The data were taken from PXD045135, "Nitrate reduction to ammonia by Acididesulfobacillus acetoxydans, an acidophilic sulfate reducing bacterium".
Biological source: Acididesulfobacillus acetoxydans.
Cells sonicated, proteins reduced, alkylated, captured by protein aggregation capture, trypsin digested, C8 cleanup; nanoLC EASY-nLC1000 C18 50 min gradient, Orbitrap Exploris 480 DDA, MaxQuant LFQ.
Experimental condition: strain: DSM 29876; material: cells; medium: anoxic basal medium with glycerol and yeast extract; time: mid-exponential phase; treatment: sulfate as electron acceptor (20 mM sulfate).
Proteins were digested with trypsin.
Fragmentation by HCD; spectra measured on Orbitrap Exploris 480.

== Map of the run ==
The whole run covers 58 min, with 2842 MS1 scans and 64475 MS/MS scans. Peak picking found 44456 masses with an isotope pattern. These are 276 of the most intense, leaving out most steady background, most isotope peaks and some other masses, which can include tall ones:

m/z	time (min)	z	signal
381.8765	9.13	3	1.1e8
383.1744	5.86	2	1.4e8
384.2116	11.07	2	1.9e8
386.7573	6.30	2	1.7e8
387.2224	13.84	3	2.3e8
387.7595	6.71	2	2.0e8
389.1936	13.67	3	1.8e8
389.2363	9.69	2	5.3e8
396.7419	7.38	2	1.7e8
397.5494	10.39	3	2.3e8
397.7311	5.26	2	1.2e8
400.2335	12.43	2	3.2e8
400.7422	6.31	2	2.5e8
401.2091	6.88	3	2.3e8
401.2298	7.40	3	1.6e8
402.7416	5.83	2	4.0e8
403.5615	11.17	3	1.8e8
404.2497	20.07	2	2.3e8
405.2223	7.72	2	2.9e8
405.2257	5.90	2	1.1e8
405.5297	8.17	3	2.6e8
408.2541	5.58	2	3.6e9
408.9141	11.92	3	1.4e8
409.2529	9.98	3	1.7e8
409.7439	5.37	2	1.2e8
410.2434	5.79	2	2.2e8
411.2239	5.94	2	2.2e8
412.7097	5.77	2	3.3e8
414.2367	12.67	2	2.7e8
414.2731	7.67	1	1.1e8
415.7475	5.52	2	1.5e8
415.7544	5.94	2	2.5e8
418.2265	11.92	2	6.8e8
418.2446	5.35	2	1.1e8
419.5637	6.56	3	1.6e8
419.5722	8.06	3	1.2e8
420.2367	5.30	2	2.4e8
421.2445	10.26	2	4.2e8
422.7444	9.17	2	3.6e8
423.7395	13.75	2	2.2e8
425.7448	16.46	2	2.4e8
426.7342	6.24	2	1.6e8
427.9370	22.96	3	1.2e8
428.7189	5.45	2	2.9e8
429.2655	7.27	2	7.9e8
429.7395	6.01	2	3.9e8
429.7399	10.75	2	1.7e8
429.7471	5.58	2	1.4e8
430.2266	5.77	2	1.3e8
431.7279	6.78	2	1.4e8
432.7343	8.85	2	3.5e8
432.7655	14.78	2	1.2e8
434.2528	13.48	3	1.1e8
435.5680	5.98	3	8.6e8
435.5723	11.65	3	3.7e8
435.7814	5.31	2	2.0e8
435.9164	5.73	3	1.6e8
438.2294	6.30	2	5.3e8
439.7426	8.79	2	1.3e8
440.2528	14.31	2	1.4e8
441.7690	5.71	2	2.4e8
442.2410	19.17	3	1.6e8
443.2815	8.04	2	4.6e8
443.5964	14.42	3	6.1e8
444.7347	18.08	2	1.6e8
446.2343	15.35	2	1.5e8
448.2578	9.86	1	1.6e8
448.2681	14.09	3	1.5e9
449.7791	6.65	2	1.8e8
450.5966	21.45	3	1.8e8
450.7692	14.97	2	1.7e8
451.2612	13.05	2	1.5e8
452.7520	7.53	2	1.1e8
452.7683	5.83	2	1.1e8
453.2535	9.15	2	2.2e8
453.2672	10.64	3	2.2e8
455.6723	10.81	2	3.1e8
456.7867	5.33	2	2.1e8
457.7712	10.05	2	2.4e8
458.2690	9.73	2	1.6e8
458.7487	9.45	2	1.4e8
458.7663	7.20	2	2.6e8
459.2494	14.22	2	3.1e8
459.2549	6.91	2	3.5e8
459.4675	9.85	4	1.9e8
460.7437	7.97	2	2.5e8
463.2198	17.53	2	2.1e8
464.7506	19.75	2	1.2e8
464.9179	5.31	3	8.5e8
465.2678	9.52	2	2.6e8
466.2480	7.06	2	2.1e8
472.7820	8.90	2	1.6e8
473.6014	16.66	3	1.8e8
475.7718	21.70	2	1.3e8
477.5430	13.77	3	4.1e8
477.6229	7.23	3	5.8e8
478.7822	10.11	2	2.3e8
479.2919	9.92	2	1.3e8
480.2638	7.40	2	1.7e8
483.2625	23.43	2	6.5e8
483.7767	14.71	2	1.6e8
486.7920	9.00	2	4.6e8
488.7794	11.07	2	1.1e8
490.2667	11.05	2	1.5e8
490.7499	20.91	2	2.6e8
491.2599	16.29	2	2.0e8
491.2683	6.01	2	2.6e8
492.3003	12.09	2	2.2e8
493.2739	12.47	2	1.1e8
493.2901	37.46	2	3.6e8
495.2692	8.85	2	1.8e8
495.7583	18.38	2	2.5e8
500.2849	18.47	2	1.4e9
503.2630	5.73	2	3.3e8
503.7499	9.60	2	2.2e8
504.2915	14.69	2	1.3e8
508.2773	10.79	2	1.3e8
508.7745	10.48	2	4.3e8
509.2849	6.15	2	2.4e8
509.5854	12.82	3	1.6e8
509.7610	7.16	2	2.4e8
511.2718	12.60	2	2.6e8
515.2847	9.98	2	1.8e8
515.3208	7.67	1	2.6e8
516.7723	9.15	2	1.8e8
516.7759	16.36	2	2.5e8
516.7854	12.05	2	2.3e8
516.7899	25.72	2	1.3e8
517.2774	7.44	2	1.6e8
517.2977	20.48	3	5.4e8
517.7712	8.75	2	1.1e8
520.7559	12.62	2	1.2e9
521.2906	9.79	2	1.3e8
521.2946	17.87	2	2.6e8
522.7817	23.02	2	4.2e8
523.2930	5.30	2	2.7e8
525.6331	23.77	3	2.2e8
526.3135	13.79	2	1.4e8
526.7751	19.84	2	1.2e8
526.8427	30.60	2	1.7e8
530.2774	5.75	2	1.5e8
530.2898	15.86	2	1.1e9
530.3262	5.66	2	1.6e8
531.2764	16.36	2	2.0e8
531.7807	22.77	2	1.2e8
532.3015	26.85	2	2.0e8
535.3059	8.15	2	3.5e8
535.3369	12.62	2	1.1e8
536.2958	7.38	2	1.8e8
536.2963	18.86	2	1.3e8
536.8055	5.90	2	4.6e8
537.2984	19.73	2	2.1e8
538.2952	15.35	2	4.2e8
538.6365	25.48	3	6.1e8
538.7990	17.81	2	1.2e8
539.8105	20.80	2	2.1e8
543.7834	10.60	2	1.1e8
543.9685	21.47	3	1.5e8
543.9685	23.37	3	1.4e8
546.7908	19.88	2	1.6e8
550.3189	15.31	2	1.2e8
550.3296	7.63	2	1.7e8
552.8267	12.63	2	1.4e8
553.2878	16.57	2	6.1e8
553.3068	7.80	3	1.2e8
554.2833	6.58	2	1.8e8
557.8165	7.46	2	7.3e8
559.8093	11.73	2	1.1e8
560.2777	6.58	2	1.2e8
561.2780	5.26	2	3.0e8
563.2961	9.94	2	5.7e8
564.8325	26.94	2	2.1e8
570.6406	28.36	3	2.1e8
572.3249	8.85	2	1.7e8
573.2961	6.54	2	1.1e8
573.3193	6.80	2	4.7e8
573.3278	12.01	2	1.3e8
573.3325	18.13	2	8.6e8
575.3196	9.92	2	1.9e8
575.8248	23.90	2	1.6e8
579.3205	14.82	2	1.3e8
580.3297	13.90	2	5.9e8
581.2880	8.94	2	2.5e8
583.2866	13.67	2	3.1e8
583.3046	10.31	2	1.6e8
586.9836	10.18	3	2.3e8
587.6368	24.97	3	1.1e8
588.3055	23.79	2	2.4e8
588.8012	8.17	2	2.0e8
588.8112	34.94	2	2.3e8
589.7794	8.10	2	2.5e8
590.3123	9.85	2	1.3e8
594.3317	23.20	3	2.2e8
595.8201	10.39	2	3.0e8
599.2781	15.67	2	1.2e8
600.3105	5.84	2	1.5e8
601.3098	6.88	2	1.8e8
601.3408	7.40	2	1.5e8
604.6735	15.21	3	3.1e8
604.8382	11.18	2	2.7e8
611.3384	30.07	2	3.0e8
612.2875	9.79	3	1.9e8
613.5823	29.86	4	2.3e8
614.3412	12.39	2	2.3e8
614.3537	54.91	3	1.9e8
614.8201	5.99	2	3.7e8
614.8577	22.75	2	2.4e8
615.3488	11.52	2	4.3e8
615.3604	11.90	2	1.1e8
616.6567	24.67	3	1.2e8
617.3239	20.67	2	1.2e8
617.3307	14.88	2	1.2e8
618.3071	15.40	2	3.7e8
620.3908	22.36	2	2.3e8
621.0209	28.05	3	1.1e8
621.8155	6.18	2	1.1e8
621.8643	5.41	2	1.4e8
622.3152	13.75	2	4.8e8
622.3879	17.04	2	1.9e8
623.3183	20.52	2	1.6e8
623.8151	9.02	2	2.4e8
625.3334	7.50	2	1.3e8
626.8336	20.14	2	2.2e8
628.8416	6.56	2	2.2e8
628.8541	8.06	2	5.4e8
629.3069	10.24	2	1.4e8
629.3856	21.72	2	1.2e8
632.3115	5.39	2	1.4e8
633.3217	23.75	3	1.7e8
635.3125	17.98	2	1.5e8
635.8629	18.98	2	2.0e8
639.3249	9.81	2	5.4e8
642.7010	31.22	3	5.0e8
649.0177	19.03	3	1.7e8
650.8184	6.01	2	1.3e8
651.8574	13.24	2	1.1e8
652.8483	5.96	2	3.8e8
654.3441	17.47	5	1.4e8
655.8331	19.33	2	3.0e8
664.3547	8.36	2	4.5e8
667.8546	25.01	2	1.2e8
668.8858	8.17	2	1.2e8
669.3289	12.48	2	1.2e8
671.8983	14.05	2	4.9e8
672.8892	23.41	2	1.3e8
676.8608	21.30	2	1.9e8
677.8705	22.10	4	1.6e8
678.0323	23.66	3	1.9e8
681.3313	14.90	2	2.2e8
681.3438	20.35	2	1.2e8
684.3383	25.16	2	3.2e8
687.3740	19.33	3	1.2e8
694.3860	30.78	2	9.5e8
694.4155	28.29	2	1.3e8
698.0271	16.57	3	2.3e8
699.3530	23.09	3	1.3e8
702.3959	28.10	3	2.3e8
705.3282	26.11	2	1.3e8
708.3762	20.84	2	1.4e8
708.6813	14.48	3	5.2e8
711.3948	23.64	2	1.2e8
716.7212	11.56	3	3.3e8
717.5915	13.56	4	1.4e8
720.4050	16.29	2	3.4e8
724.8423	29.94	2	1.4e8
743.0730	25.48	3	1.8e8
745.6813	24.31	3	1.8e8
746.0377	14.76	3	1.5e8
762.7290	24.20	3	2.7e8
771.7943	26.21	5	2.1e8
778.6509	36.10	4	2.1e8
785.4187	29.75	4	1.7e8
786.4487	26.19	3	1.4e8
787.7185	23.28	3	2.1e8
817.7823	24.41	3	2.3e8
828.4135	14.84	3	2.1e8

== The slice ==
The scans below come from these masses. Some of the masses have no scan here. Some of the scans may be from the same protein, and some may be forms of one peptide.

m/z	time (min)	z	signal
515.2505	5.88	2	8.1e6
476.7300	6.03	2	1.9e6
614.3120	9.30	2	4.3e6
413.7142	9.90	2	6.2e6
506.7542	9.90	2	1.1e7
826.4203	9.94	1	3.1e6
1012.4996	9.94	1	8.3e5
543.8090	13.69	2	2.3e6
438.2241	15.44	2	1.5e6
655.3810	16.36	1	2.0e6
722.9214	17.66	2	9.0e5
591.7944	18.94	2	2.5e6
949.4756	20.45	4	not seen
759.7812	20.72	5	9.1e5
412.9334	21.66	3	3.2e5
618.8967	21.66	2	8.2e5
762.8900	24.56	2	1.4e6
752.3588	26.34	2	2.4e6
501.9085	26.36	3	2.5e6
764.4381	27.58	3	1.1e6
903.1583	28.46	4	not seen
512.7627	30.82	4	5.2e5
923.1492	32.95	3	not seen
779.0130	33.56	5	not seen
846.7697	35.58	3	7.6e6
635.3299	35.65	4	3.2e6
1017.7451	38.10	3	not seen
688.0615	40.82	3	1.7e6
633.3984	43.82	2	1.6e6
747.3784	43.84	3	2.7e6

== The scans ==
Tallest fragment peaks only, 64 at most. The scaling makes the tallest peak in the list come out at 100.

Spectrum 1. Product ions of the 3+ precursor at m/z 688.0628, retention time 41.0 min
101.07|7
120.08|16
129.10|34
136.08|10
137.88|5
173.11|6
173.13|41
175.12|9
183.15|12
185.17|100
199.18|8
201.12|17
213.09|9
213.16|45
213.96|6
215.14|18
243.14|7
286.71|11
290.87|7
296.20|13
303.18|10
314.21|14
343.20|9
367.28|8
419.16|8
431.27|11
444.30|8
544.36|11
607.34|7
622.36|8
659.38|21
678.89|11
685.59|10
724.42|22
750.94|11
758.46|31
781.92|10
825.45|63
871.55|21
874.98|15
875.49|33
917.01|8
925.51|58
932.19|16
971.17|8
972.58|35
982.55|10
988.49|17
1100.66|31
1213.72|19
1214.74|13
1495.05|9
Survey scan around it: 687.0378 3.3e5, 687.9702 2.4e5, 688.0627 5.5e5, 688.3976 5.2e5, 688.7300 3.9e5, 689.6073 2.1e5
Proposed sequence: VITVSDSFLQTLVDLKRQ
Match probability: 0.99
Protein: Flagellar hook protein FlgE (DEACI_0212, A0A8S0X137)
Fragment annotation: 303.18 y(2) | 431.27 y(3) | 544.36 y(4) | 659.38 y(5) | 758.46 y(6) | 871.55 y(7) | 972.58 y(8) | 1100.66 y(9) | 1213.72 y(10) | 724.42 y(12)^2 | 781.92 y(13)^2 | 825.45 y(14)^2 | 874.98 y(15)^2 | 925.51 y(16)^2 | 213.16 b(2) | 314.21 b(3) | 917.01 y(16)-17^2 | 296.20 b(3)-18 | 185.17 a(2) | 173.13 int. TV-28 | 201.12 int. TV | 215.14 int. IT | 343.20 int. LQT | 101.07 immonium Q | 120.08 immonium F

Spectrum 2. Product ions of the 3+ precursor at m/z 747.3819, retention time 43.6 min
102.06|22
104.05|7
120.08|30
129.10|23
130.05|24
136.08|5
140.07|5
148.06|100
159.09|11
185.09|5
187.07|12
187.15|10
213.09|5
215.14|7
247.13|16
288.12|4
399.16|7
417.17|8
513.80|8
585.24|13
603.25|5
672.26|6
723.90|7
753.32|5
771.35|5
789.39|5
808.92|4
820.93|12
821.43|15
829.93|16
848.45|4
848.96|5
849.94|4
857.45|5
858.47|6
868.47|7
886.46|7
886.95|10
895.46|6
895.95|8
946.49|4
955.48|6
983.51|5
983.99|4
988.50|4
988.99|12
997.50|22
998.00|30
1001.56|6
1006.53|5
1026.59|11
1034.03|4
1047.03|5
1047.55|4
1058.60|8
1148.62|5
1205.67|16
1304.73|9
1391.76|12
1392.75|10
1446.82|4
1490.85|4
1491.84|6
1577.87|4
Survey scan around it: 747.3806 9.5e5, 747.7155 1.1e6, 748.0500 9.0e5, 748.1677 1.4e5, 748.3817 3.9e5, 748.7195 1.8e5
Proposed sequence: ETGEWSVFKRPIIDMFGVE
Match probability: 0.90
Protein: Adenylyl-sulfate reductase (DEACI_0465, A0A8S0XAH9)
Fragment annotation: 148.06 y(1) | 247.13 y(2) | 1304.73 y(11) | 288.12 b(3) | 417.17 b(4) | 603.25 b(5) | 829.93 b(14)^2 | 895.46 b(15)^2 | 997.50 b(17)^2 | 1047.03 b(18)^2 | 130.05 y(1)-18 | 1047.55 y(18)-17^2 | 213.09 b(2)-18 | 399.16 b(4)-18 | 585.24 b(5)-18 | 672.26 b(6)-18 | 771.35 b(7)-18 | 820.93 b(14)-18^2 | 821.43 b(14)-17^2 | 886.46 b(15)-18^2 | 886.95 b(15)-17^2 | 988.50 b(17)-18^2 | 988.99 b(17)-17^2 | 102.06 a(1) | 187.07 int. GE | 104.05 immonium M | 120.08 immonium F | 159.09 immonium W | 895.95 b(15)^2 13C | 998.00 b(17)^2 13C

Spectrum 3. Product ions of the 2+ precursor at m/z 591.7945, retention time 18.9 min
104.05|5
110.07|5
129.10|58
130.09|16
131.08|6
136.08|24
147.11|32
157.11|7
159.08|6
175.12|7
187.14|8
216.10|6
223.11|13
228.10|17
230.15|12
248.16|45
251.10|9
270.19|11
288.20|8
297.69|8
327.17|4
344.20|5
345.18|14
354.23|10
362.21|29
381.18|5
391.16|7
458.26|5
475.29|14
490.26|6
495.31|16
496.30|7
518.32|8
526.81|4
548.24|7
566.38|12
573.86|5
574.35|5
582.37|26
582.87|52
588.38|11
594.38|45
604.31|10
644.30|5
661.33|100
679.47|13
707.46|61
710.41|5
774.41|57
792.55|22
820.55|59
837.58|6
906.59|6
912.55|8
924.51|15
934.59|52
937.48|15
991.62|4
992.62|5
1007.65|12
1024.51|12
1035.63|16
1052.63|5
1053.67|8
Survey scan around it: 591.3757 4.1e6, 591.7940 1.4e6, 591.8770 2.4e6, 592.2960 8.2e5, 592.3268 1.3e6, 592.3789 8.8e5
Proposed sequence: GTSYLGNSDRL
Match probability: 0.99
Protein: Ferredoxin (DEACI_1001, A0A8S0W241)
Fragment annotation: 288.20 y(2) | 490.26 y(4) | 604.31 y(5) | 661.33 y(6) | 774.41 y(7) | 937.48 y(8) | 1024.51 y(9) | 159.08 b(2) | 644.30 y(6)-17 | 228.10 b(3)-18 | 391.16 b(4)-18 | 131.08 a(2) | 136.08 immonium Y
Likely also present: RLPQVLLNTK (2+), giving 147.11 y(1) | 248.16 y(2) | 270.19 b(2) | 362.21 y(3) | 475.29 y(4) | 495.31 b(4) | 588.38 y(5) | 594.38 b(5) | 707.46 b(6) | 820.55 b(7) | 912.55 y(8) | 934.59 b(8) | 1035.63 b(9)

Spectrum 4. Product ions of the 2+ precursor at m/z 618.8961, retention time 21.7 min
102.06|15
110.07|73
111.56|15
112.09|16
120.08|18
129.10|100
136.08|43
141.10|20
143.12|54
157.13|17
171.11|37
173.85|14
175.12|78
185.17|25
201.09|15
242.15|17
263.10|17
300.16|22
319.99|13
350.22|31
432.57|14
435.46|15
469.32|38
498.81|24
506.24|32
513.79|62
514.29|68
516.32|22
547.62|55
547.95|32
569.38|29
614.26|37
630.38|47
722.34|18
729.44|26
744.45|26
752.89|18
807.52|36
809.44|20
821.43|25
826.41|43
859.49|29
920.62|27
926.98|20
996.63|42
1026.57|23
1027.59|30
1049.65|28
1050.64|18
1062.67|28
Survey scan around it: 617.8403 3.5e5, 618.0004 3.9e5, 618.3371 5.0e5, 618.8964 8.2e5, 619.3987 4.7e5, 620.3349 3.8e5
Proposed sequence: AVEIVRPLLAR
Match probability: 0.90
Protein: Ferredoxin (DEACI_1001, A0A8S0W241)
Fragment annotation: 175.12 y(1) | 569.38 y(5) | 469.32 y(8)^2 | 171.11 b(2) | 300.16 b(3) | 1062.67 b(10) | 807.52 y(7)-17 | 920.62 y(8)-17 | 1049.65 y(9)-17 | 143.12 a(2) | 102.06 immonium E | 112.09 immonium R-17
Likely also present: VIHFDVDPAEVNKNVR (3+), giving 350.22 b(3) | 729.44 y(6) | 826.41 b(7) | 1026.57 y(9)

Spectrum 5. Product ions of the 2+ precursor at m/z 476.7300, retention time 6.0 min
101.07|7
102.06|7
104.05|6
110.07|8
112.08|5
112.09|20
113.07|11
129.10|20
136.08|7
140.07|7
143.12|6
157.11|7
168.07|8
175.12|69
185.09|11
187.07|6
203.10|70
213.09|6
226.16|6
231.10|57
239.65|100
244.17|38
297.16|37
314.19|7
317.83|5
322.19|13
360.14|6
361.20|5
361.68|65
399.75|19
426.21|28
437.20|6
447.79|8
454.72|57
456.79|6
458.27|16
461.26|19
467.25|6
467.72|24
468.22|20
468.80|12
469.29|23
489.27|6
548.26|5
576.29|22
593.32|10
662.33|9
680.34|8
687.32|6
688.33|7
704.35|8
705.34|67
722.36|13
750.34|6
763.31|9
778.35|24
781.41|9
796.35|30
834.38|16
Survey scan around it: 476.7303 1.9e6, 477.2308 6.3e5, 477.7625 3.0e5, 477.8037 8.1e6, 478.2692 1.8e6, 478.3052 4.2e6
Proposed sequence: TEEDFRR
Match probability: 0.95
Protein: Hdr-like menaquinol oxidoreductase iron-sulfur subunit 1 (DEACI_0675, A0A8S0XAK9)
Fragment annotation: 175.12 y(1) | 593.32 y(4) | 297.16 y(4)^2 | 722.36 y(5) | 361.68 y(5)^2 | 426.21 y(6)^2 | 231.10 b(2) | 360.14 b(3) | 778.35 b(6) | 157.11 y(1)-18 | 314.19 y(2)-17 | 461.26 y(3)-17 | 576.29 y(4)-17 | 704.35 y(5)-18 | 705.34 y(5)-17 | 834.38 y(6)-17 | 213.09 b(2)-18 | 203.10 a(2) | 467.72 p-18^2 | 468.22 p-17^2 | 102.06 immonium E | 112.09 immonium R-17

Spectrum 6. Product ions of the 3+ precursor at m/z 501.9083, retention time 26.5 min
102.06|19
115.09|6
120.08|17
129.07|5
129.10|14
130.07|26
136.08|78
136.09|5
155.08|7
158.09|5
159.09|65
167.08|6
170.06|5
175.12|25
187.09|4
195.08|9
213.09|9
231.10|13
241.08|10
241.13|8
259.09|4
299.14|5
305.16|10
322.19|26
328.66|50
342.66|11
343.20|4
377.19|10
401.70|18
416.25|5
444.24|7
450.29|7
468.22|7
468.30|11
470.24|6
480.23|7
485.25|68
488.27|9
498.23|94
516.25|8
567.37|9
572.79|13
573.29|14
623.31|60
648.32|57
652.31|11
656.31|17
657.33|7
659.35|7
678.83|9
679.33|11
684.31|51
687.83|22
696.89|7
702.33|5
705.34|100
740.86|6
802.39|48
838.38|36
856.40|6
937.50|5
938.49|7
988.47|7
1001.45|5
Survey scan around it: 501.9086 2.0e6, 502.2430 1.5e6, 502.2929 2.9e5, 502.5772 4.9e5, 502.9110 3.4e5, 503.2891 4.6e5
Proposed sequence: EETRWPGYYFR
Match probability: 0.99
Protein: Adenylyl-sulfate reductase (DEACI_0465, A0A8S0XAH9)
Fragment annotation: 175.12 y(1) | 322.19 y(2) | 485.25 y(3) | 648.32 y(4) | 705.34 y(5) | 802.39 y(6) | 401.70 y(6)^2 | 988.47 y(7) | 572.79 y(8)^2 | 623.31 y(9)^2 | 687.83 y(10)^2 | 259.09 b(2) | 516.25 b(4) | 702.33 b(5) | 856.40 b(7) | 158.09 y(1)-17 | 305.16 y(2)-17 | 468.22 y(3)-17 | 678.83 y(10)-18^2 | 679.33 y(10)-17^2 | 241.08 b(2)-18 | 498.23 b(4)-18 | 684.31 b(5)-18 | 342.66 b(5)-18^2 | 838.38 b(7)-18 | 1001.45 b(8)-18 | 102.06 a(1) | 231.10 a(2) | 155.08 int. PG | 444.24 int. TRW | 120.08 immonium F | 136.08 immonium Y | 159.09 immonium W | 573.29 y(8)^2 13C

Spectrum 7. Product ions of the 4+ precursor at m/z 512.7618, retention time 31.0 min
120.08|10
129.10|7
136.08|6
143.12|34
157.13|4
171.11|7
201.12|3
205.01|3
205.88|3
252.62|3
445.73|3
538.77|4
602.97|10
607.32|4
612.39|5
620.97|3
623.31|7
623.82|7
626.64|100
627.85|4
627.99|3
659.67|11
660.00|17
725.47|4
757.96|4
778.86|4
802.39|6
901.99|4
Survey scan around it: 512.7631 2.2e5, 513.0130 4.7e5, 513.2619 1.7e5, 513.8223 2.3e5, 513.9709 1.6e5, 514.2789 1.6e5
Proposed sequence: AVAFREETRWPGYYFR
Match probability: 0.90
Protein: Adenylyl-sulfate reductase (DEACI_0465, A0A8S0XAH9)
Fragment annotation: 802.39 y(6) | 623.31 y(9)^2 | 602.97 y(13)^3 | 626.64 y(14)^3 | 659.67 y(15)^3 | 171.11 b(2) | 623.82 b(10)^2 | 143.12 a(2) | 120.08 immonium F | 136.08 immonium Y | 660.00 y(15)^3 13C

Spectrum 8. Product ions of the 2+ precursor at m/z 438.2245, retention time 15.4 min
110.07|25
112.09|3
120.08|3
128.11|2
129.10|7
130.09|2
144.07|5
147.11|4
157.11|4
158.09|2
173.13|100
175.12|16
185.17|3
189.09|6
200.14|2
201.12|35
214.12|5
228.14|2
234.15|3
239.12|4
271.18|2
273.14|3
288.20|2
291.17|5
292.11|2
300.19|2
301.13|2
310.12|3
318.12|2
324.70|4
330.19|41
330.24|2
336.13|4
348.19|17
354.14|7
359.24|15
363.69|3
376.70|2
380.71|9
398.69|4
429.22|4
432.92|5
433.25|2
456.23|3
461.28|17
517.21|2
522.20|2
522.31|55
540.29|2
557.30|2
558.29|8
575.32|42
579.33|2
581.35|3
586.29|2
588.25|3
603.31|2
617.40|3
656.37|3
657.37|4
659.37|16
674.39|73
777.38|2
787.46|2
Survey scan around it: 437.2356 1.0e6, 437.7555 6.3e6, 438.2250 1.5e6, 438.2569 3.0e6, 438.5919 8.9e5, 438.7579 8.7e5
Proposed sequence: DTHYAIR
Match probability: 0.99
Protein: Hdr-like menaquinol oxidoreductase iron-sulfur subunit 1 (DEACI_0675, A0A8S0XAK9)
Fragment annotation: 175.12 y(1) | 288.20 y(2) | 359.24 y(3) | 522.31 y(4) | 659.37 y(5) | 330.19 y(5)^2 | 380.71 y(6)^2 | 354.14 b(3) | 517.21 b(4) | 588.25 b(5) | 157.11 y(1)-18 | 158.09 y(1)-17 | 271.18 y(2)-17 | 336.13 b(3)-18 | 189.09 a(2) | 429.22 p-18^2 | 110.07 immonium H | 112.09 immonium R-17

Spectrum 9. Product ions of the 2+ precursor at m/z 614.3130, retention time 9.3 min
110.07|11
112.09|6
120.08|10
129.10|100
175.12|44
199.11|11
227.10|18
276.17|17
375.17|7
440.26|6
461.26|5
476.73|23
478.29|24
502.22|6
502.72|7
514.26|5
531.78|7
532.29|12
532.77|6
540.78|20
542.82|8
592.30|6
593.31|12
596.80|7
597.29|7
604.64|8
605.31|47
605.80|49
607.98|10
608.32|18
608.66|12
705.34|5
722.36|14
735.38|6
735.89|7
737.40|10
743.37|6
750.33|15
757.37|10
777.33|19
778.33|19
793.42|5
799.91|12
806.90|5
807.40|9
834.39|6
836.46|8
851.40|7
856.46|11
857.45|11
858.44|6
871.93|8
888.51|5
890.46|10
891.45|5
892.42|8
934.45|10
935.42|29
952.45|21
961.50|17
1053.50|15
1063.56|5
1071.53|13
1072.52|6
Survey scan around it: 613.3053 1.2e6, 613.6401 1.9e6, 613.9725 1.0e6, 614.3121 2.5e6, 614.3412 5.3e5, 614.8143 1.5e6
Against scan 5, the neutral mass is about 275.17 Da heavier. Shared peaks include that scan's y(1), y(4) and y(5). Shifted by that mass: scan 5's b(6) to 1053.50 (b(8) here).
Proposed sequence: FKTEEDFRR
Match probability: 0.99
Protein: Hdr-like menaquinol oxidoreductase iron-sulfur subunit 1 (DEACI_0675, A0A8S0XAK9)
Fragment annotation: 175.12 y(1) | 478.29 y(3) | 593.31 y(4) | 722.36 y(5) | 851.40 y(6) | 952.45 y(7) | 476.73 y(7)^2 | 540.78 y(8)^2 | 276.17 b(2) | 750.33 b(6) | 1053.50 b(8) | 461.26 y(3)-17 | 705.34 y(5)-17 | 834.39 y(6)-17 | 934.45 y(7)-18 | 935.42 y(7)-17 | 531.78 y(8)-18^2 | 605.31 p-18^2 | 605.80 p-17^2 | 112.09 immonium R-17 | 120.08 immonium F

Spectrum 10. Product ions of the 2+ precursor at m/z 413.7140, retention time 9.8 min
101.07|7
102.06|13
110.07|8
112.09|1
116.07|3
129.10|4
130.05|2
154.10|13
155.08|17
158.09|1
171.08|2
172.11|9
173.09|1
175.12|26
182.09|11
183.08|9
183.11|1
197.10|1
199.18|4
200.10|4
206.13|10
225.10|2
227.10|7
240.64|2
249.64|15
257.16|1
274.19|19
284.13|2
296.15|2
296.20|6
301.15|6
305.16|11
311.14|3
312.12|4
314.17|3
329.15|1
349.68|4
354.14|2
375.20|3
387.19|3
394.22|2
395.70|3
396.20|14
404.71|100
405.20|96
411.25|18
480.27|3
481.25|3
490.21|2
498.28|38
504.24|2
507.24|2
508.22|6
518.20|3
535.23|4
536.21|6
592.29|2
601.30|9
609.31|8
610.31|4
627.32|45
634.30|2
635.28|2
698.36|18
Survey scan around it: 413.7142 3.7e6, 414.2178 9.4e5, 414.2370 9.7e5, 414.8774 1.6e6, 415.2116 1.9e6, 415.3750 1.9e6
Proposed sequence: QAESHVR
Match probability: 0.99
Protein: Adenylyl-sulfate reductase (DEACI_0465, A0A8S0XAH9)
Fragment annotation: 175.12 y(1) | 274.19 y(2) | 411.25 y(3) | 498.28 y(4) | 249.64 y(4)^2 | 627.32 y(5) | 314.17 y(5)^2 | 698.36 y(6) | 349.68 y(6)^2 | 200.10 b(2) | 329.15 b(3) | 158.09 y(1)-17 | 257.16 y(2)-17 | 394.22 y(3)-17 | 480.27 y(4)-18 | 481.25 y(4)-17 | 240.64 y(4)-18^2 | 609.31 y(5)-18 | 305.16 y(5)-18^2 | 182.09 b(2)-18 | 183.08 b(2)-17 | 311.14 b(3)-18 | 312.12 b(3)-17 | 535.23 b(5)-18 | 536.21 b(5)-17 | 634.30 b(6)-18 | 635.28 b(6)-17 | 101.07 a(1) | 172.11 a(2) | 301.15 a(3) | 404.71 p-18^2 | 405.20 p-17^2 | 197.10 int. SH-28 | 225.10 int. SH | 354.14 int. ESH | 102.06 immonium E | 110.07 immonium H | 112.09 immonium R-17

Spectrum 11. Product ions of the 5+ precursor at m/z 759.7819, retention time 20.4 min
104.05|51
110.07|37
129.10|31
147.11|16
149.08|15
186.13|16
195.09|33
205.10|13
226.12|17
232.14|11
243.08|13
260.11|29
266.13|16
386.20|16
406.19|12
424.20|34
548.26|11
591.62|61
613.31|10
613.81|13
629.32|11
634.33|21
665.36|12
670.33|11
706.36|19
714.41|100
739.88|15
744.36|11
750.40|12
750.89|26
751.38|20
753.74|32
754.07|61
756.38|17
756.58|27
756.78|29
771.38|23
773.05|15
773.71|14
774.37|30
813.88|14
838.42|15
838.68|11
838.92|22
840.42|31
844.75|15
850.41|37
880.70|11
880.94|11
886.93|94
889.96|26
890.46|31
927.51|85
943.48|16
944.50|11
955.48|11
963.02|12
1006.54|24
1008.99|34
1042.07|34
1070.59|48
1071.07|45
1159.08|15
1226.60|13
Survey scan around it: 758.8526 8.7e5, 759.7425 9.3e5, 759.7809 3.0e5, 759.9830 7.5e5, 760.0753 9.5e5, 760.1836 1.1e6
Proposed sequence: MQGKPVKYSQVTMSNVMLPQHANPSGNVHGGEIMK
Match probability: 0.90
Protein: Acyl-CoA hydrolase (DEACI_0894, A0A8S0WEL1)
Fragment annotation: 147.11 y(1) | 634.33 y(6) | 771.38 y(7) | 386.20 y(7)^2 | 613.31 y(12)^2 | 670.33 y(13)^2 | 774.37 y(15)^2 | 886.93 y(17)^2 | 591.62 y(17)^3 | 943.48 y(18)^2 | 629.32 y(18)^3 | 1008.99 y(19)^2 | 1159.08 y(22)^2 | 773.05 y(22)^3 | 850.41 y(24)^3 | 260.11 b(2) | 739.88 b(13)^2 | 840.42 b(15)^2 | 889.96 b(16)^2 | 955.48 b(17)^2 | 129.10 y(1)-18 | 243.08 b(2)-17 | 665.36 b(12)-18^2 | 756.38 p-17^5 | 186.13 int. GK | 195.09 int. HG | 226.12 int. PQ | 266.13 int. QH | 548.26 int. PQHAN | 104.05 immonium M | 110.07 immonium H | 613.81 y(12)^2 13C | 756.58 p-17^5 13C | 756.78 p-17^5 13C2 | 890.46 b(16)^2 13C

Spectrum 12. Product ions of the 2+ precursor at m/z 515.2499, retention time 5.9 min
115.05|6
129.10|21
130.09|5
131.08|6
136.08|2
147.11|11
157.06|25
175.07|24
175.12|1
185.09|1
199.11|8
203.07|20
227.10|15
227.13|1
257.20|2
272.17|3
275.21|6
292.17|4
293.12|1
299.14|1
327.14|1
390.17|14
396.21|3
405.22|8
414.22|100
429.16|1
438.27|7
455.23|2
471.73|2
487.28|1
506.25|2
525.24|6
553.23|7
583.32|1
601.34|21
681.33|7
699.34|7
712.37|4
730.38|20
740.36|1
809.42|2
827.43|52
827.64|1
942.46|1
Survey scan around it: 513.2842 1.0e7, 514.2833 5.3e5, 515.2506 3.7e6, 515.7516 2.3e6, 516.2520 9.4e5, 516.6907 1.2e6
Proposed sequence: SDPEYYKK
Match probability: 0.99
Protein: Antitoxin (DEACI_1624, A0A8S0WXH5)
Fragment annotation: 147.11 y(1) | 275.21 y(2) | 438.27 y(3) | 601.34 y(4) | 730.38 y(5) | 827.43 y(6) | 414.22 y(6)^2 | 942.46 y(7) | 471.73 y(7)^2 | 203.07 b(2) | 429.16 b(4) | 129.10 y(1)-18 | 130.09 y(1)-17 | 257.20 y(2)-18 | 583.32 y(4)-18 | 712.37 y(5)-18 | 809.42 y(6)-18 | 405.22 y(6)-18^2 | 175.07 a(2) | 199.11 int. PE-28 | 227.10 int. PE | 292.17 int. YK | 293.12 int. EY | 299.14 int. YY-28 | 327.14 int. YY | 390.17 int. PEY | 455.23 int. YYK | 553.23 int. PEYY | 681.33 int. PEYYK | 136.08 immonium Y

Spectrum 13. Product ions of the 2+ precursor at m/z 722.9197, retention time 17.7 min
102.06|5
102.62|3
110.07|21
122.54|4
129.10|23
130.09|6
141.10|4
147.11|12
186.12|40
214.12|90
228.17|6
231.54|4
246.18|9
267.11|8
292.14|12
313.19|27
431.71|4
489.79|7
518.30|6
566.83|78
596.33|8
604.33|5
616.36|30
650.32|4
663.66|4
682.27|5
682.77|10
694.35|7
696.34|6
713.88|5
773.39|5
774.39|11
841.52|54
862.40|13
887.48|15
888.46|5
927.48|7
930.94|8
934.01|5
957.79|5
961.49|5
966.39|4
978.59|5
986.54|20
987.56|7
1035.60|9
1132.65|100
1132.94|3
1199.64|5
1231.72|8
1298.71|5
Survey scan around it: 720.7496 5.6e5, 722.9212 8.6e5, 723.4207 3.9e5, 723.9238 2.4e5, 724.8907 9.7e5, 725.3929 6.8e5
Proposed sequence: NVVPGHPNASLLVK
Match probability: 0.99
Protein: Cytochrome b6 (DEACI_0393, A0A8S0X3C9)
Fragment annotation: 147.11 y(1) | 246.18 y(2) | 841.52 y(8) | 489.79 y(9)^2 | 1035.60 y(10) | 518.30 y(10)^2 | 1132.65 y(11) | 566.83 y(11)^2 | 1231.72 y(12) | 616.36 y(12)^2 | 214.12 b(2) | 313.19 b(3) | 604.33 b(6) | 1199.64 b(12) | 1298.71 b(13) | 129.10 y(1)-18 | 130.09 y(1)-17 | 228.17 y(2)-18 | 186.12 a(2) | 292.14 int. PGH | 110.07 immonium H

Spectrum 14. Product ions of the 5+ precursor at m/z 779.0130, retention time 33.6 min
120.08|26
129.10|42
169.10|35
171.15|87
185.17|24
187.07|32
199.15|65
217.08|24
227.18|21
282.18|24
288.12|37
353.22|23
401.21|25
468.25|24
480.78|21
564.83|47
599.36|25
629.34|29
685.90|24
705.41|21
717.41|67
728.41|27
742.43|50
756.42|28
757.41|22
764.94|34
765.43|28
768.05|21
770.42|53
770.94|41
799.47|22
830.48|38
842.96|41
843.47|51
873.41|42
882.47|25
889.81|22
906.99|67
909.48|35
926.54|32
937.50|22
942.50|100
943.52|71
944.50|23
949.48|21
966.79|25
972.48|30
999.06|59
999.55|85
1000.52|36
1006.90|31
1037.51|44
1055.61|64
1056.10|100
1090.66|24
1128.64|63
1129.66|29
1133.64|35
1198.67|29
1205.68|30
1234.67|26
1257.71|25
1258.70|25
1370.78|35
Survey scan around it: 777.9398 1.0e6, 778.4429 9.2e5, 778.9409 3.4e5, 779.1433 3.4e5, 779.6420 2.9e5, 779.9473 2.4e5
Proposed sequence: TDALTGEGQPLAAAEAEGVLLAQQQAEEEARAKLQKR
Match probability: 0.90
Protein: Flagellar M-ring protein (DEACI_0270, A0A8S0W5A5)
Fragment annotation: 842.96 y(14)^2 | 906.99 y(15)^2 | 942.50 y(16)^2 | 999.06 y(17)^2 | 1055.61 y(18)^2 | 1133.64 y(20)^2 | 1006.90 y(28)^3 | 217.08 b(2) | 288.12 b(3) | 401.21 b(4) | 873.41 b(9) | 770.42 y(13)-17^2 | 282.18 int. PLA | 353.22 int. PLAA

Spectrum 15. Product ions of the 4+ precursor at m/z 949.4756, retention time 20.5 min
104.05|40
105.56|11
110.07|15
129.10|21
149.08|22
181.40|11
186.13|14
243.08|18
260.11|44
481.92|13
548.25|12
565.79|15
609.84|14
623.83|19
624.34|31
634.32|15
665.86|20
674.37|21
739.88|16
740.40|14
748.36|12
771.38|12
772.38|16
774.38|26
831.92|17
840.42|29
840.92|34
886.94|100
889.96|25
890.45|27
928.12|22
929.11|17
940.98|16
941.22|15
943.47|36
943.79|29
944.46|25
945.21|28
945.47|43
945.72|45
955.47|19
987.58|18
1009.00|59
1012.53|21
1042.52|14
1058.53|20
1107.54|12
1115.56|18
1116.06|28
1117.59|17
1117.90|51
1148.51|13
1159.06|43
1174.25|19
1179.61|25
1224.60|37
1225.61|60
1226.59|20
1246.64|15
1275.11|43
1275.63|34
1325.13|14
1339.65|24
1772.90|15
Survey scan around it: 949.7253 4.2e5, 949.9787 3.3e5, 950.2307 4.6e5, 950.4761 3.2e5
The same neutral mass as scan 11, in a different charge state and at about the same time. Shared peaks include scan 11's b(17)^2, y(6), y(7), y(15)^2, y(17)^2, y(18)^2, y(19)^2 and y(22)^2.
Proposed sequence: MQGKPVKYSQVTMSNVMLPQHANPSGNVHGGEIMK
Match probability: 0.90
Protein: Acyl-CoA hydrolase (DEACI_0894, A0A8S0WEL1)
Fragment annotation: 634.32 y(6) | 771.38 y(7) | 1225.61 y(12) | 1339.65 y(13) | 774.38 y(15)^2 | 886.94 y(17)^2 | 943.47 y(18)^2 | 1009.00 y(19)^2 | 1058.53 y(20)^2 | 1115.56 y(21)^2 | 1159.06 y(22)^2 | 1224.60 y(23)^2 | 1275.11 y(24)^2 | 260.11 b(2) | 1246.64 b(11) | 623.83 b(11)^2 | 674.37 b(12)^2 | 739.88 b(13)^2 | 840.42 b(15)^2 | 889.96 b(16)^2 | 955.47 b(17)^2 | 129.10 y(1)-18 | 243.08 b(2)-17 | 565.79 b(10)-17^2 | 665.86 b(12)-17^2 | 831.92 b(15)-17^2 | 1116.06 b(20)-17^2 | 945.21 p-17^4 | 186.13 int. GK | 104.05 immonium M | 110.07 immonium H | 840.92 b(15)^2 13C | 945.47 p-17^4 13C | 945.72 p-17^4 13C2

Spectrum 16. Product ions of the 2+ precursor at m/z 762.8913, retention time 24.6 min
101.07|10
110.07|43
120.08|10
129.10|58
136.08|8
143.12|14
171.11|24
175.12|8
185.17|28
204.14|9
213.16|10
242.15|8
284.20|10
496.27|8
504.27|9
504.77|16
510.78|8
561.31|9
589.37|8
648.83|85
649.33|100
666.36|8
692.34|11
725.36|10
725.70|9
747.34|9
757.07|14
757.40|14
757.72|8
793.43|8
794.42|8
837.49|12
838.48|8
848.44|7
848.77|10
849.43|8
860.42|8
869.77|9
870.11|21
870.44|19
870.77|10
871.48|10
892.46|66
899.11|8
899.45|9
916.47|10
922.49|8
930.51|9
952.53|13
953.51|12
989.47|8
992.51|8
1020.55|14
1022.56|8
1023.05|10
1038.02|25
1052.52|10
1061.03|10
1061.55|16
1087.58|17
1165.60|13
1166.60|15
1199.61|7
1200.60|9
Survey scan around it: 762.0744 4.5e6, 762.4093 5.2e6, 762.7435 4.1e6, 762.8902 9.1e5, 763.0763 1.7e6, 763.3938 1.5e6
Proposed sequence: EVPPLEIAGEEEGR
Match probability: 0.90
Protein: Acyl-CoA hydrolase (DEACI_0894, A0A8S0WEL1)
Fragment annotation: 175.12 y(1) | 747.34 y(7) | 860.42 y(8) | 989.47 y(9) | 1199.61 y(11) | 648.83 y(12)^2 | 649.33 y(12)^2 13C

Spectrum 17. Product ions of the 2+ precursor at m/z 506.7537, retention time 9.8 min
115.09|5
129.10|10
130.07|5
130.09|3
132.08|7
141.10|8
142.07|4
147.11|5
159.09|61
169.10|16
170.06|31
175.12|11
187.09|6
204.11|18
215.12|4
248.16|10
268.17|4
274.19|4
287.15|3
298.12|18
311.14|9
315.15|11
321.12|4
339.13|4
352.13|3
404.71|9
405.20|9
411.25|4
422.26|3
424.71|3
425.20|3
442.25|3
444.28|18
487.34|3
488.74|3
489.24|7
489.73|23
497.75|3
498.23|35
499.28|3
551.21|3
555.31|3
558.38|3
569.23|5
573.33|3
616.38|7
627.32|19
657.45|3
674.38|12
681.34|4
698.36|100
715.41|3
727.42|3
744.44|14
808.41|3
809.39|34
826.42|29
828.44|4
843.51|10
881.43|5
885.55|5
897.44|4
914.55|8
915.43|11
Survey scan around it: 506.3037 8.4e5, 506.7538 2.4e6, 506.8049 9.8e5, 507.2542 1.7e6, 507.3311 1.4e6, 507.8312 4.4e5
Against scan 10, this peptide measures about 186.08 Da heavier. The two peak together, so the shorter may have broken off the longer in the ion source. The peaks in common include scan 10's y(1), y(2), y(3), y(5) and y(6).
Proposed sequence: WQAESHVR
Match probability: 0.99
Protein: Adenylyl-sulfate reductase (DEACI_0465, A0A8S0XAH9)
Fragment annotation: 175.12 y(1) | 274.19 y(2) | 411.25 y(3) | 627.32 y(5) | 698.36 y(6) | 826.42 y(7) | 315.15 b(2) | 681.34 y(6)-17 | 808.41 y(7)-18 | 809.39 y(7)-17 | 404.71 y(7)-18^2 | 405.20 y(7)-17^2 | 298.12 b(2)-17 | 287.15 a(2) | 159.09 immonium W

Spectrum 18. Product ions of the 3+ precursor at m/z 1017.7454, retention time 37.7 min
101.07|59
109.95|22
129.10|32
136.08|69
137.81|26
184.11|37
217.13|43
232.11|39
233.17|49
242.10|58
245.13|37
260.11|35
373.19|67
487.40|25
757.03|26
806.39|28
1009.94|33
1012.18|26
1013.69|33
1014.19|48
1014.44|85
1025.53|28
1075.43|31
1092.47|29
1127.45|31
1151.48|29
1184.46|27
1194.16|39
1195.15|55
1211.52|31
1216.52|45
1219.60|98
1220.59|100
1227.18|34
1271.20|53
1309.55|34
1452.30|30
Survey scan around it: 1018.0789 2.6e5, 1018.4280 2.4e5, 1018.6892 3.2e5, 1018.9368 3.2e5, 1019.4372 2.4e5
Proposed sequence: none found

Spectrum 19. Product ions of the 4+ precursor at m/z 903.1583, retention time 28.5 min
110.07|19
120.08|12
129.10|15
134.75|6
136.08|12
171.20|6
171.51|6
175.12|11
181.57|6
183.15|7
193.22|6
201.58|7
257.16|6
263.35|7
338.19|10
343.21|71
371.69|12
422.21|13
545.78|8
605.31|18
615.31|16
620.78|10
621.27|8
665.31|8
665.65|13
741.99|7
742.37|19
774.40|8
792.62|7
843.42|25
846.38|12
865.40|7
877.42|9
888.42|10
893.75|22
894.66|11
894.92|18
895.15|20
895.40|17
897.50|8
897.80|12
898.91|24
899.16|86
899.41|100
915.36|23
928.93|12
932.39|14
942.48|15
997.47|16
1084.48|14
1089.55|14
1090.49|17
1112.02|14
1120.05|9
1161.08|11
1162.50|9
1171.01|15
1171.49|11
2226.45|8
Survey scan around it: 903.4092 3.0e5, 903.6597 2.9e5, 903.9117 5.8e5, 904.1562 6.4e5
Proposed sequence: (pyro)-QTSEHYADPQTM(ox)IDHSSQNSTYFVTHFDPAR
Match probability: 0.90
Protein: Conserved protein (DEACI_0900, A0A8S0W217)
Fragment annotation: 175.12 y(1) | 343.21 y(3) | 605.31 y(5) | 742.37 y(6) | 371.69 y(6)^2 | 843.42 y(7) | 422.21 y(7)^2 | 942.48 y(8) | 1089.55 y(9) | 928.93 y(16)^2 | 997.47 y(17)^2 | 665.31 y(17)^3 | 915.36 b(8) | 621.27 b(11)^2 | 898.91 p-17^4 | 338.19 int. VTH | 110.07 immonium H | 120.08 immonium F | 136.08 immonium Y | 665.65 y(17)^3 13C | 899.16 p-17^4 13C | 899.41 p-17^4 13C2

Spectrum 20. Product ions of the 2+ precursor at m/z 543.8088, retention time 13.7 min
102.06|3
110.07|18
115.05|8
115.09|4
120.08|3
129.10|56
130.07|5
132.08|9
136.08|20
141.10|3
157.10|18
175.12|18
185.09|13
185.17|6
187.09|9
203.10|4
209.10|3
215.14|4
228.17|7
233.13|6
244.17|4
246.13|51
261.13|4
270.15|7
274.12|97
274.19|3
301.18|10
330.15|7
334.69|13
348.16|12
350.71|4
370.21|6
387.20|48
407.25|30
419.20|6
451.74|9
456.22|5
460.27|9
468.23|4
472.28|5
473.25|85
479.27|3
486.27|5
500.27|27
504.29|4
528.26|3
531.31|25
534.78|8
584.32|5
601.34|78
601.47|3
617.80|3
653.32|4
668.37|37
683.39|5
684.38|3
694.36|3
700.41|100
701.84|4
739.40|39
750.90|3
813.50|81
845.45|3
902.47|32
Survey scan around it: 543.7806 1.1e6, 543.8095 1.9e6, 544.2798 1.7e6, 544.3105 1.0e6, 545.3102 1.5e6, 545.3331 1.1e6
Proposed sequence: SWLVKPNSR
Match probability: 0.99
Protein: Biotin-lipoyl like (DEACI_0230, A0A8S0WKU0)
Fragment annotation: 175.12 y(1) | 473.25 y(4) | 601.34 y(5) | 301.18 y(5)^2 | 700.41 y(6) | 350.71 y(6)^2 | 813.50 y(7) | 407.25 y(7)^2 | 274.12 b(2) | 387.20 b(3) | 486.27 b(4) | 456.22 y(4)-17 | 584.32 y(5)-17 | 683.39 y(6)-17 | 246.13 a(2) | 228.17 int. VK
Likely also present: SPYAHAWVR (2+), giving 185.09 b(2) | 348.16 b(3) | 419.20 b(4) | 460.27 y(3) | 531.31 y(4) | 668.37 y(5) | 739.40 y(6) | 902.47 y(7)

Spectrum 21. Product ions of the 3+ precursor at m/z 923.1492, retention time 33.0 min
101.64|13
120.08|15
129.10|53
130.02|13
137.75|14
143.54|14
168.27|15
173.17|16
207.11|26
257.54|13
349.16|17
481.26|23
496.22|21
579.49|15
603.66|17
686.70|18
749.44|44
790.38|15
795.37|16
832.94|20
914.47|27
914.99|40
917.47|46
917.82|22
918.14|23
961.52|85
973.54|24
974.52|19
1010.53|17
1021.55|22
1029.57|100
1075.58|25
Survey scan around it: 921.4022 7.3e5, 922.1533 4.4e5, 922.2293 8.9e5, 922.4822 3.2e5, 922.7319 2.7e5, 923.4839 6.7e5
Proposed sequence: SFNFVDPRPYIKDINPDFPTRTK
Match probability: 0.90
Protein: Hdr-like menaquinol oxidoreductase iron-sulfur subunit 1 (DEACI_0675, A0A8S0XAK9)
Fragment annotation: 749.44 y(6) | 961.52 y(8) | 481.26 y(8)^2 | 1075.58 y(9) | 1029.57 y(17)^2 | 349.16 b(3) | 496.22 b(4) | 129.10 y(1)-18 | 207.11 a(2) | 917.47 p-17^3 | 120.08 immonium F

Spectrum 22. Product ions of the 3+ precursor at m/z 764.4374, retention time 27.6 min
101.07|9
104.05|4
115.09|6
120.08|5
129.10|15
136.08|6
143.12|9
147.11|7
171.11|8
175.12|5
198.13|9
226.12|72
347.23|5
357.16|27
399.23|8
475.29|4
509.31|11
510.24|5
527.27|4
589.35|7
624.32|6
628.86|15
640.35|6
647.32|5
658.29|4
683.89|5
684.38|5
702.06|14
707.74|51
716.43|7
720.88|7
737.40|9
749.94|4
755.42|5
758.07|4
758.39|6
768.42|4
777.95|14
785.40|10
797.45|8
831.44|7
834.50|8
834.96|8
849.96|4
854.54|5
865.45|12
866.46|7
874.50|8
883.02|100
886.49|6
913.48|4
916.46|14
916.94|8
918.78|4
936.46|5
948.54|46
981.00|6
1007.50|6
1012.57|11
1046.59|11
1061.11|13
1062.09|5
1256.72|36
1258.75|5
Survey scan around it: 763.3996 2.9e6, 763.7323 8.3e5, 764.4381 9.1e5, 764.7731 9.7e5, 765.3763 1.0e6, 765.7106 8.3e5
Proposed sequence: VAPQMPLGLQPLSKDQIQTVK
Match probability: 0.99
Protein: Cytochrome b6 (DEACI_0393, A0A8S0X3C9)
Fragment annotation: 147.11 y(1) | 347.23 y(3) | 475.29 y(4) | 716.43 y(6) | 1046.59 y(9) | 1256.72 y(11) | 628.86 y(11)^2 | 777.95 y(14)^2 | 834.50 y(15)^2 | 883.02 y(16)^2 | 948.54 y(17)^2 | 1012.57 y(18)^2 | 1061.11 y(19)^2 | 707.74 y(19)^3 | 171.11 b(2) | 527.27 b(5) | 624.32 b(6) | 737.40 b(7) | 129.10 y(1)-18 | 683.89 y(12)-18^2 | 684.38 y(12)-17^2 | 874.50 y(16)-17^2 | 510.24 b(5)-17 | 143.12 a(2) | 198.13 int. PQ-28 | 226.12 int. PQ | 357.16 int. PQM | 509.31 int. PLGLQ | 101.07 immonium Q | 104.05 immonium M

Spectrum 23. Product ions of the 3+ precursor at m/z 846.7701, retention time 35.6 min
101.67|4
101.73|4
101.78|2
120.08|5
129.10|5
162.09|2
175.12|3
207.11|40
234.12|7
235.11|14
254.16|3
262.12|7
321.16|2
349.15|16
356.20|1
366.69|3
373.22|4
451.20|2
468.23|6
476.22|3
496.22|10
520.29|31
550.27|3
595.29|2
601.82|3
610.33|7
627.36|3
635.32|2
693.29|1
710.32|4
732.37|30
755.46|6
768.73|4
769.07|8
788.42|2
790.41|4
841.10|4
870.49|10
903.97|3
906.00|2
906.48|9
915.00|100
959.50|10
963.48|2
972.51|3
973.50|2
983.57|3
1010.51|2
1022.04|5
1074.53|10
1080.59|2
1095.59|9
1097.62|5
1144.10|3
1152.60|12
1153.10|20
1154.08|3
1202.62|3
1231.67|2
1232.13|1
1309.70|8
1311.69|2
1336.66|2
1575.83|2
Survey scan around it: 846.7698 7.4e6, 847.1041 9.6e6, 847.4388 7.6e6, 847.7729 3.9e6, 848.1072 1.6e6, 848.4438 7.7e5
Relative to scan 21, this peptide measures about 229.14 Da lighter. The peaks in common include that scan's b(3) and b(4). Moved by the same mass, divided by the ion's charge: scan 21's y(6) to 520.29 (y(4) here), y(8) to 732.37 (y(6) here), y(8)^2 to 366.69 (y(6)^2 here), y(17)^2 to 915.00 (y(15)^2 here).
Proposed sequence: SFNFVDPRPYIKDINPDFPTR
Match probability: 0.99
Protein: Hdr-like menaquinol oxidoreductase iron-sulfur subunit 1 (DEACI_0675, A0A8S0XAK9)
Fragment annotation: 175.12 y(1) | 373.22 y(3) | 520.29 y(4) | 635.32 y(5) | 732.37 y(6) | 366.69 y(6)^2 | 959.50 y(8) | 1074.53 y(9) | 1202.62 y(10) | 601.82 y(10)^2 | 1575.83 y(13) | 788.42 y(13)^2 | 915.00 y(15)^2 | 972.51 y(16)^2 | 1022.04 y(17)^2 | 1095.59 y(18)^2 | 1152.60 y(19)^2 | 768.73 y(19)^3 | 235.11 b(2) | 349.15 b(3) | 496.22 b(4) | 595.29 b(5) | 710.32 b(6) | 963.48 b(8) | 1336.66 b(11) | 790.41 b(13)^2 | 903.97 b(15)^2 | 356.20 y(3)-17 | 906.48 y(15)-17^2 | 1144.10 y(19)-17^2 | 693.29 b(6)-17 | 207.11 a(2) | 321.16 a(3) | 468.23 a(4) | 841.10 p-17^3 | 234.12 int. FN-28 | 254.16 int. PR | 262.12 int. FN | 476.22 int. NFVD | 627.36 int. PRPYI | 755.46 int. PRPYIK | 120.08 immonium F | 769.07 y(19)^3 13C | 1153.10 y(19)^2 13C

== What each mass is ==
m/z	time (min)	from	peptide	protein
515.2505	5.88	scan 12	SDPEYYKK	Antitoxin (A0A8S0WXH5)
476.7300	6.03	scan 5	TEEDFRR	Hdr-like menaquinol oxidoreductase iron-sulfur subunit 1 (A0A8S0XAK9)
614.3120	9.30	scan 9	FKTEEDFRR	Hdr-like menaquinol oxidoreductase iron-sulfur subunit 1 (A0A8S0XAK9)
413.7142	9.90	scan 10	QAESHVR	Adenylyl-sulfate reductase (A0A8S0XAH9)
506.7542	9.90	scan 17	WQAESHVR	Adenylyl-sulfate reductase (A0A8S0XAH9)
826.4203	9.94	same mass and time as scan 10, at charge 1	QAESHVR	Adenylyl-sulfate reductase (A0A8S0XAH9)
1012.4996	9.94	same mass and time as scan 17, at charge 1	WQAESHVR	Adenylyl-sulfate reductase (A0A8S0XAH9)
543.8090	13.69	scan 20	SWLVKPNSR	Biotin-lipoyl like (A0A8S0WKU0)
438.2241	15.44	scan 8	DTHYAIR	Hdr-like menaquinol oxidoreductase iron-sulfur subunit 1 (A0A8S0XAK9)
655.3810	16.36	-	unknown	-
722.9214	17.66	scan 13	NVVPGHPNASLLVK	Cytochrome b6 (A0A8S0X3C9)
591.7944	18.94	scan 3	GTSYLGNSDRL	Ferredoxin (A0A8S0W241)
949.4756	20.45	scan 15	MQGKPVKYSQVTMSNVMLPQHANPSGNVHGGEIMK	Acyl-CoA hydrolase (A0A8S0WEL1)
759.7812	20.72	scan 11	MQGKPVKYSQVTMSNVMLPQHANPSGNVHGGEIMK	Acyl-CoA hydrolase (A0A8S0WEL1)
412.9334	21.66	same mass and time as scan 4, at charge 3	AVEIVRPLLAR	Ferredoxin (A0A8S0W241)
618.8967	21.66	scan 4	AVEIVRPLLAR	Ferredoxin (A0A8S0W241)
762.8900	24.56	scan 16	EVPPLEIAGEEEGR	Acyl-CoA hydrolase (A0A8S0WEL1)
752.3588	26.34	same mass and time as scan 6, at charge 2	EETRWPGYYFR	Adenylyl-sulfate reductase (A0A8S0XAH9)
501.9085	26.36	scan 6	EETRWPGYYFR	Adenylyl-sulfate reductase (A0A8S0XAH9)
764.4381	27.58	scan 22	VAPQMPLGLQPLSKDQIQTVK	Cytochrome b6 (A0A8S0X3C9)
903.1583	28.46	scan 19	(pyro)-QTSEHYADPQTM(ox)IDHSSQNSTYFVTHFDPAR	Conserved protein (A0A8S0W217)
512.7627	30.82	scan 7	AVAFREETRWPGYYFR	Adenylyl-sulfate reductase (A0A8S0XAH9)
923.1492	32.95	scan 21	SFNFVDPRPYIKDINPDFPTRTK	Hdr-like menaquinol oxidoreductase iron-sulfur subunit 1 (A0A8S0XAK9)
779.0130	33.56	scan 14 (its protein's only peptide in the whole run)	TDALTGEGQPLAAAEAEGVLLAQQQAEEEARAKLQKR	Flagellar M-ring protein (A0A8S0W5A5) (rests on one peptide)
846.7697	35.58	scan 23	SFNFVDPRPYIKDINPDFPTR	Hdr-like menaquinol oxidoreductase iron-sulfur subunit 1 (A0A8S0XAK9)
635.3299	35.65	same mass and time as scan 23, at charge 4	SFNFVDPRPYIKDINPDFPTR	Hdr-like menaquinol oxidoreductase iron-sulfur subunit 1 (A0A8S0XAK9)
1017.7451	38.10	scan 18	unknown	-
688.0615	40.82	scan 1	VITVSDSFLQTLVDLKRQ	Flagellar hook protein FlgE (A0A8S0X137)
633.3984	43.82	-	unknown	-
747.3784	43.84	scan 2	ETGEWSVFKRPIIDMFGVE	Adenylyl-sulfate reductase (A0A8S0XAH9)

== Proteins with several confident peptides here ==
- Scans 2, 6, 7, 10 and 17: 5 peptides of Adenylyl-sulfate reductase (DEACI_0465, A0A8S0XAH9). These scans cover residues 566-589 and 611-629 of its 629 residues.
- Scans 3 and 4: 2 peptides of Ferredoxin (DEACI_1001, A0A8S0W241). These scans cover residues 364-374 and 379-389 of its 389 residues.
- Scans 5, 8, 9, 21 and 23: 5 peptides of Hdr-like menaquinol oxidoreductase iron-sulfur subunit 1 (DEACI_0675, A0A8S0XAK9). These scans cover residues 66-74, 177-199 and 245-251 of its 273 residues.
- Scans 11, 15 and 16: 2 peptides of Acyl-CoA hydrolase (DEACI_0894, A0A8S0WEL1). These scans cover residues 1-35 and 125-138 of its 164 residues.
- Scans 13 and 22: 2 peptides of Cytochrome b6 (DEACI_0393, A0A8S0X3C9). These scans cover residues 401-414 and 420-440 of its 450 residues.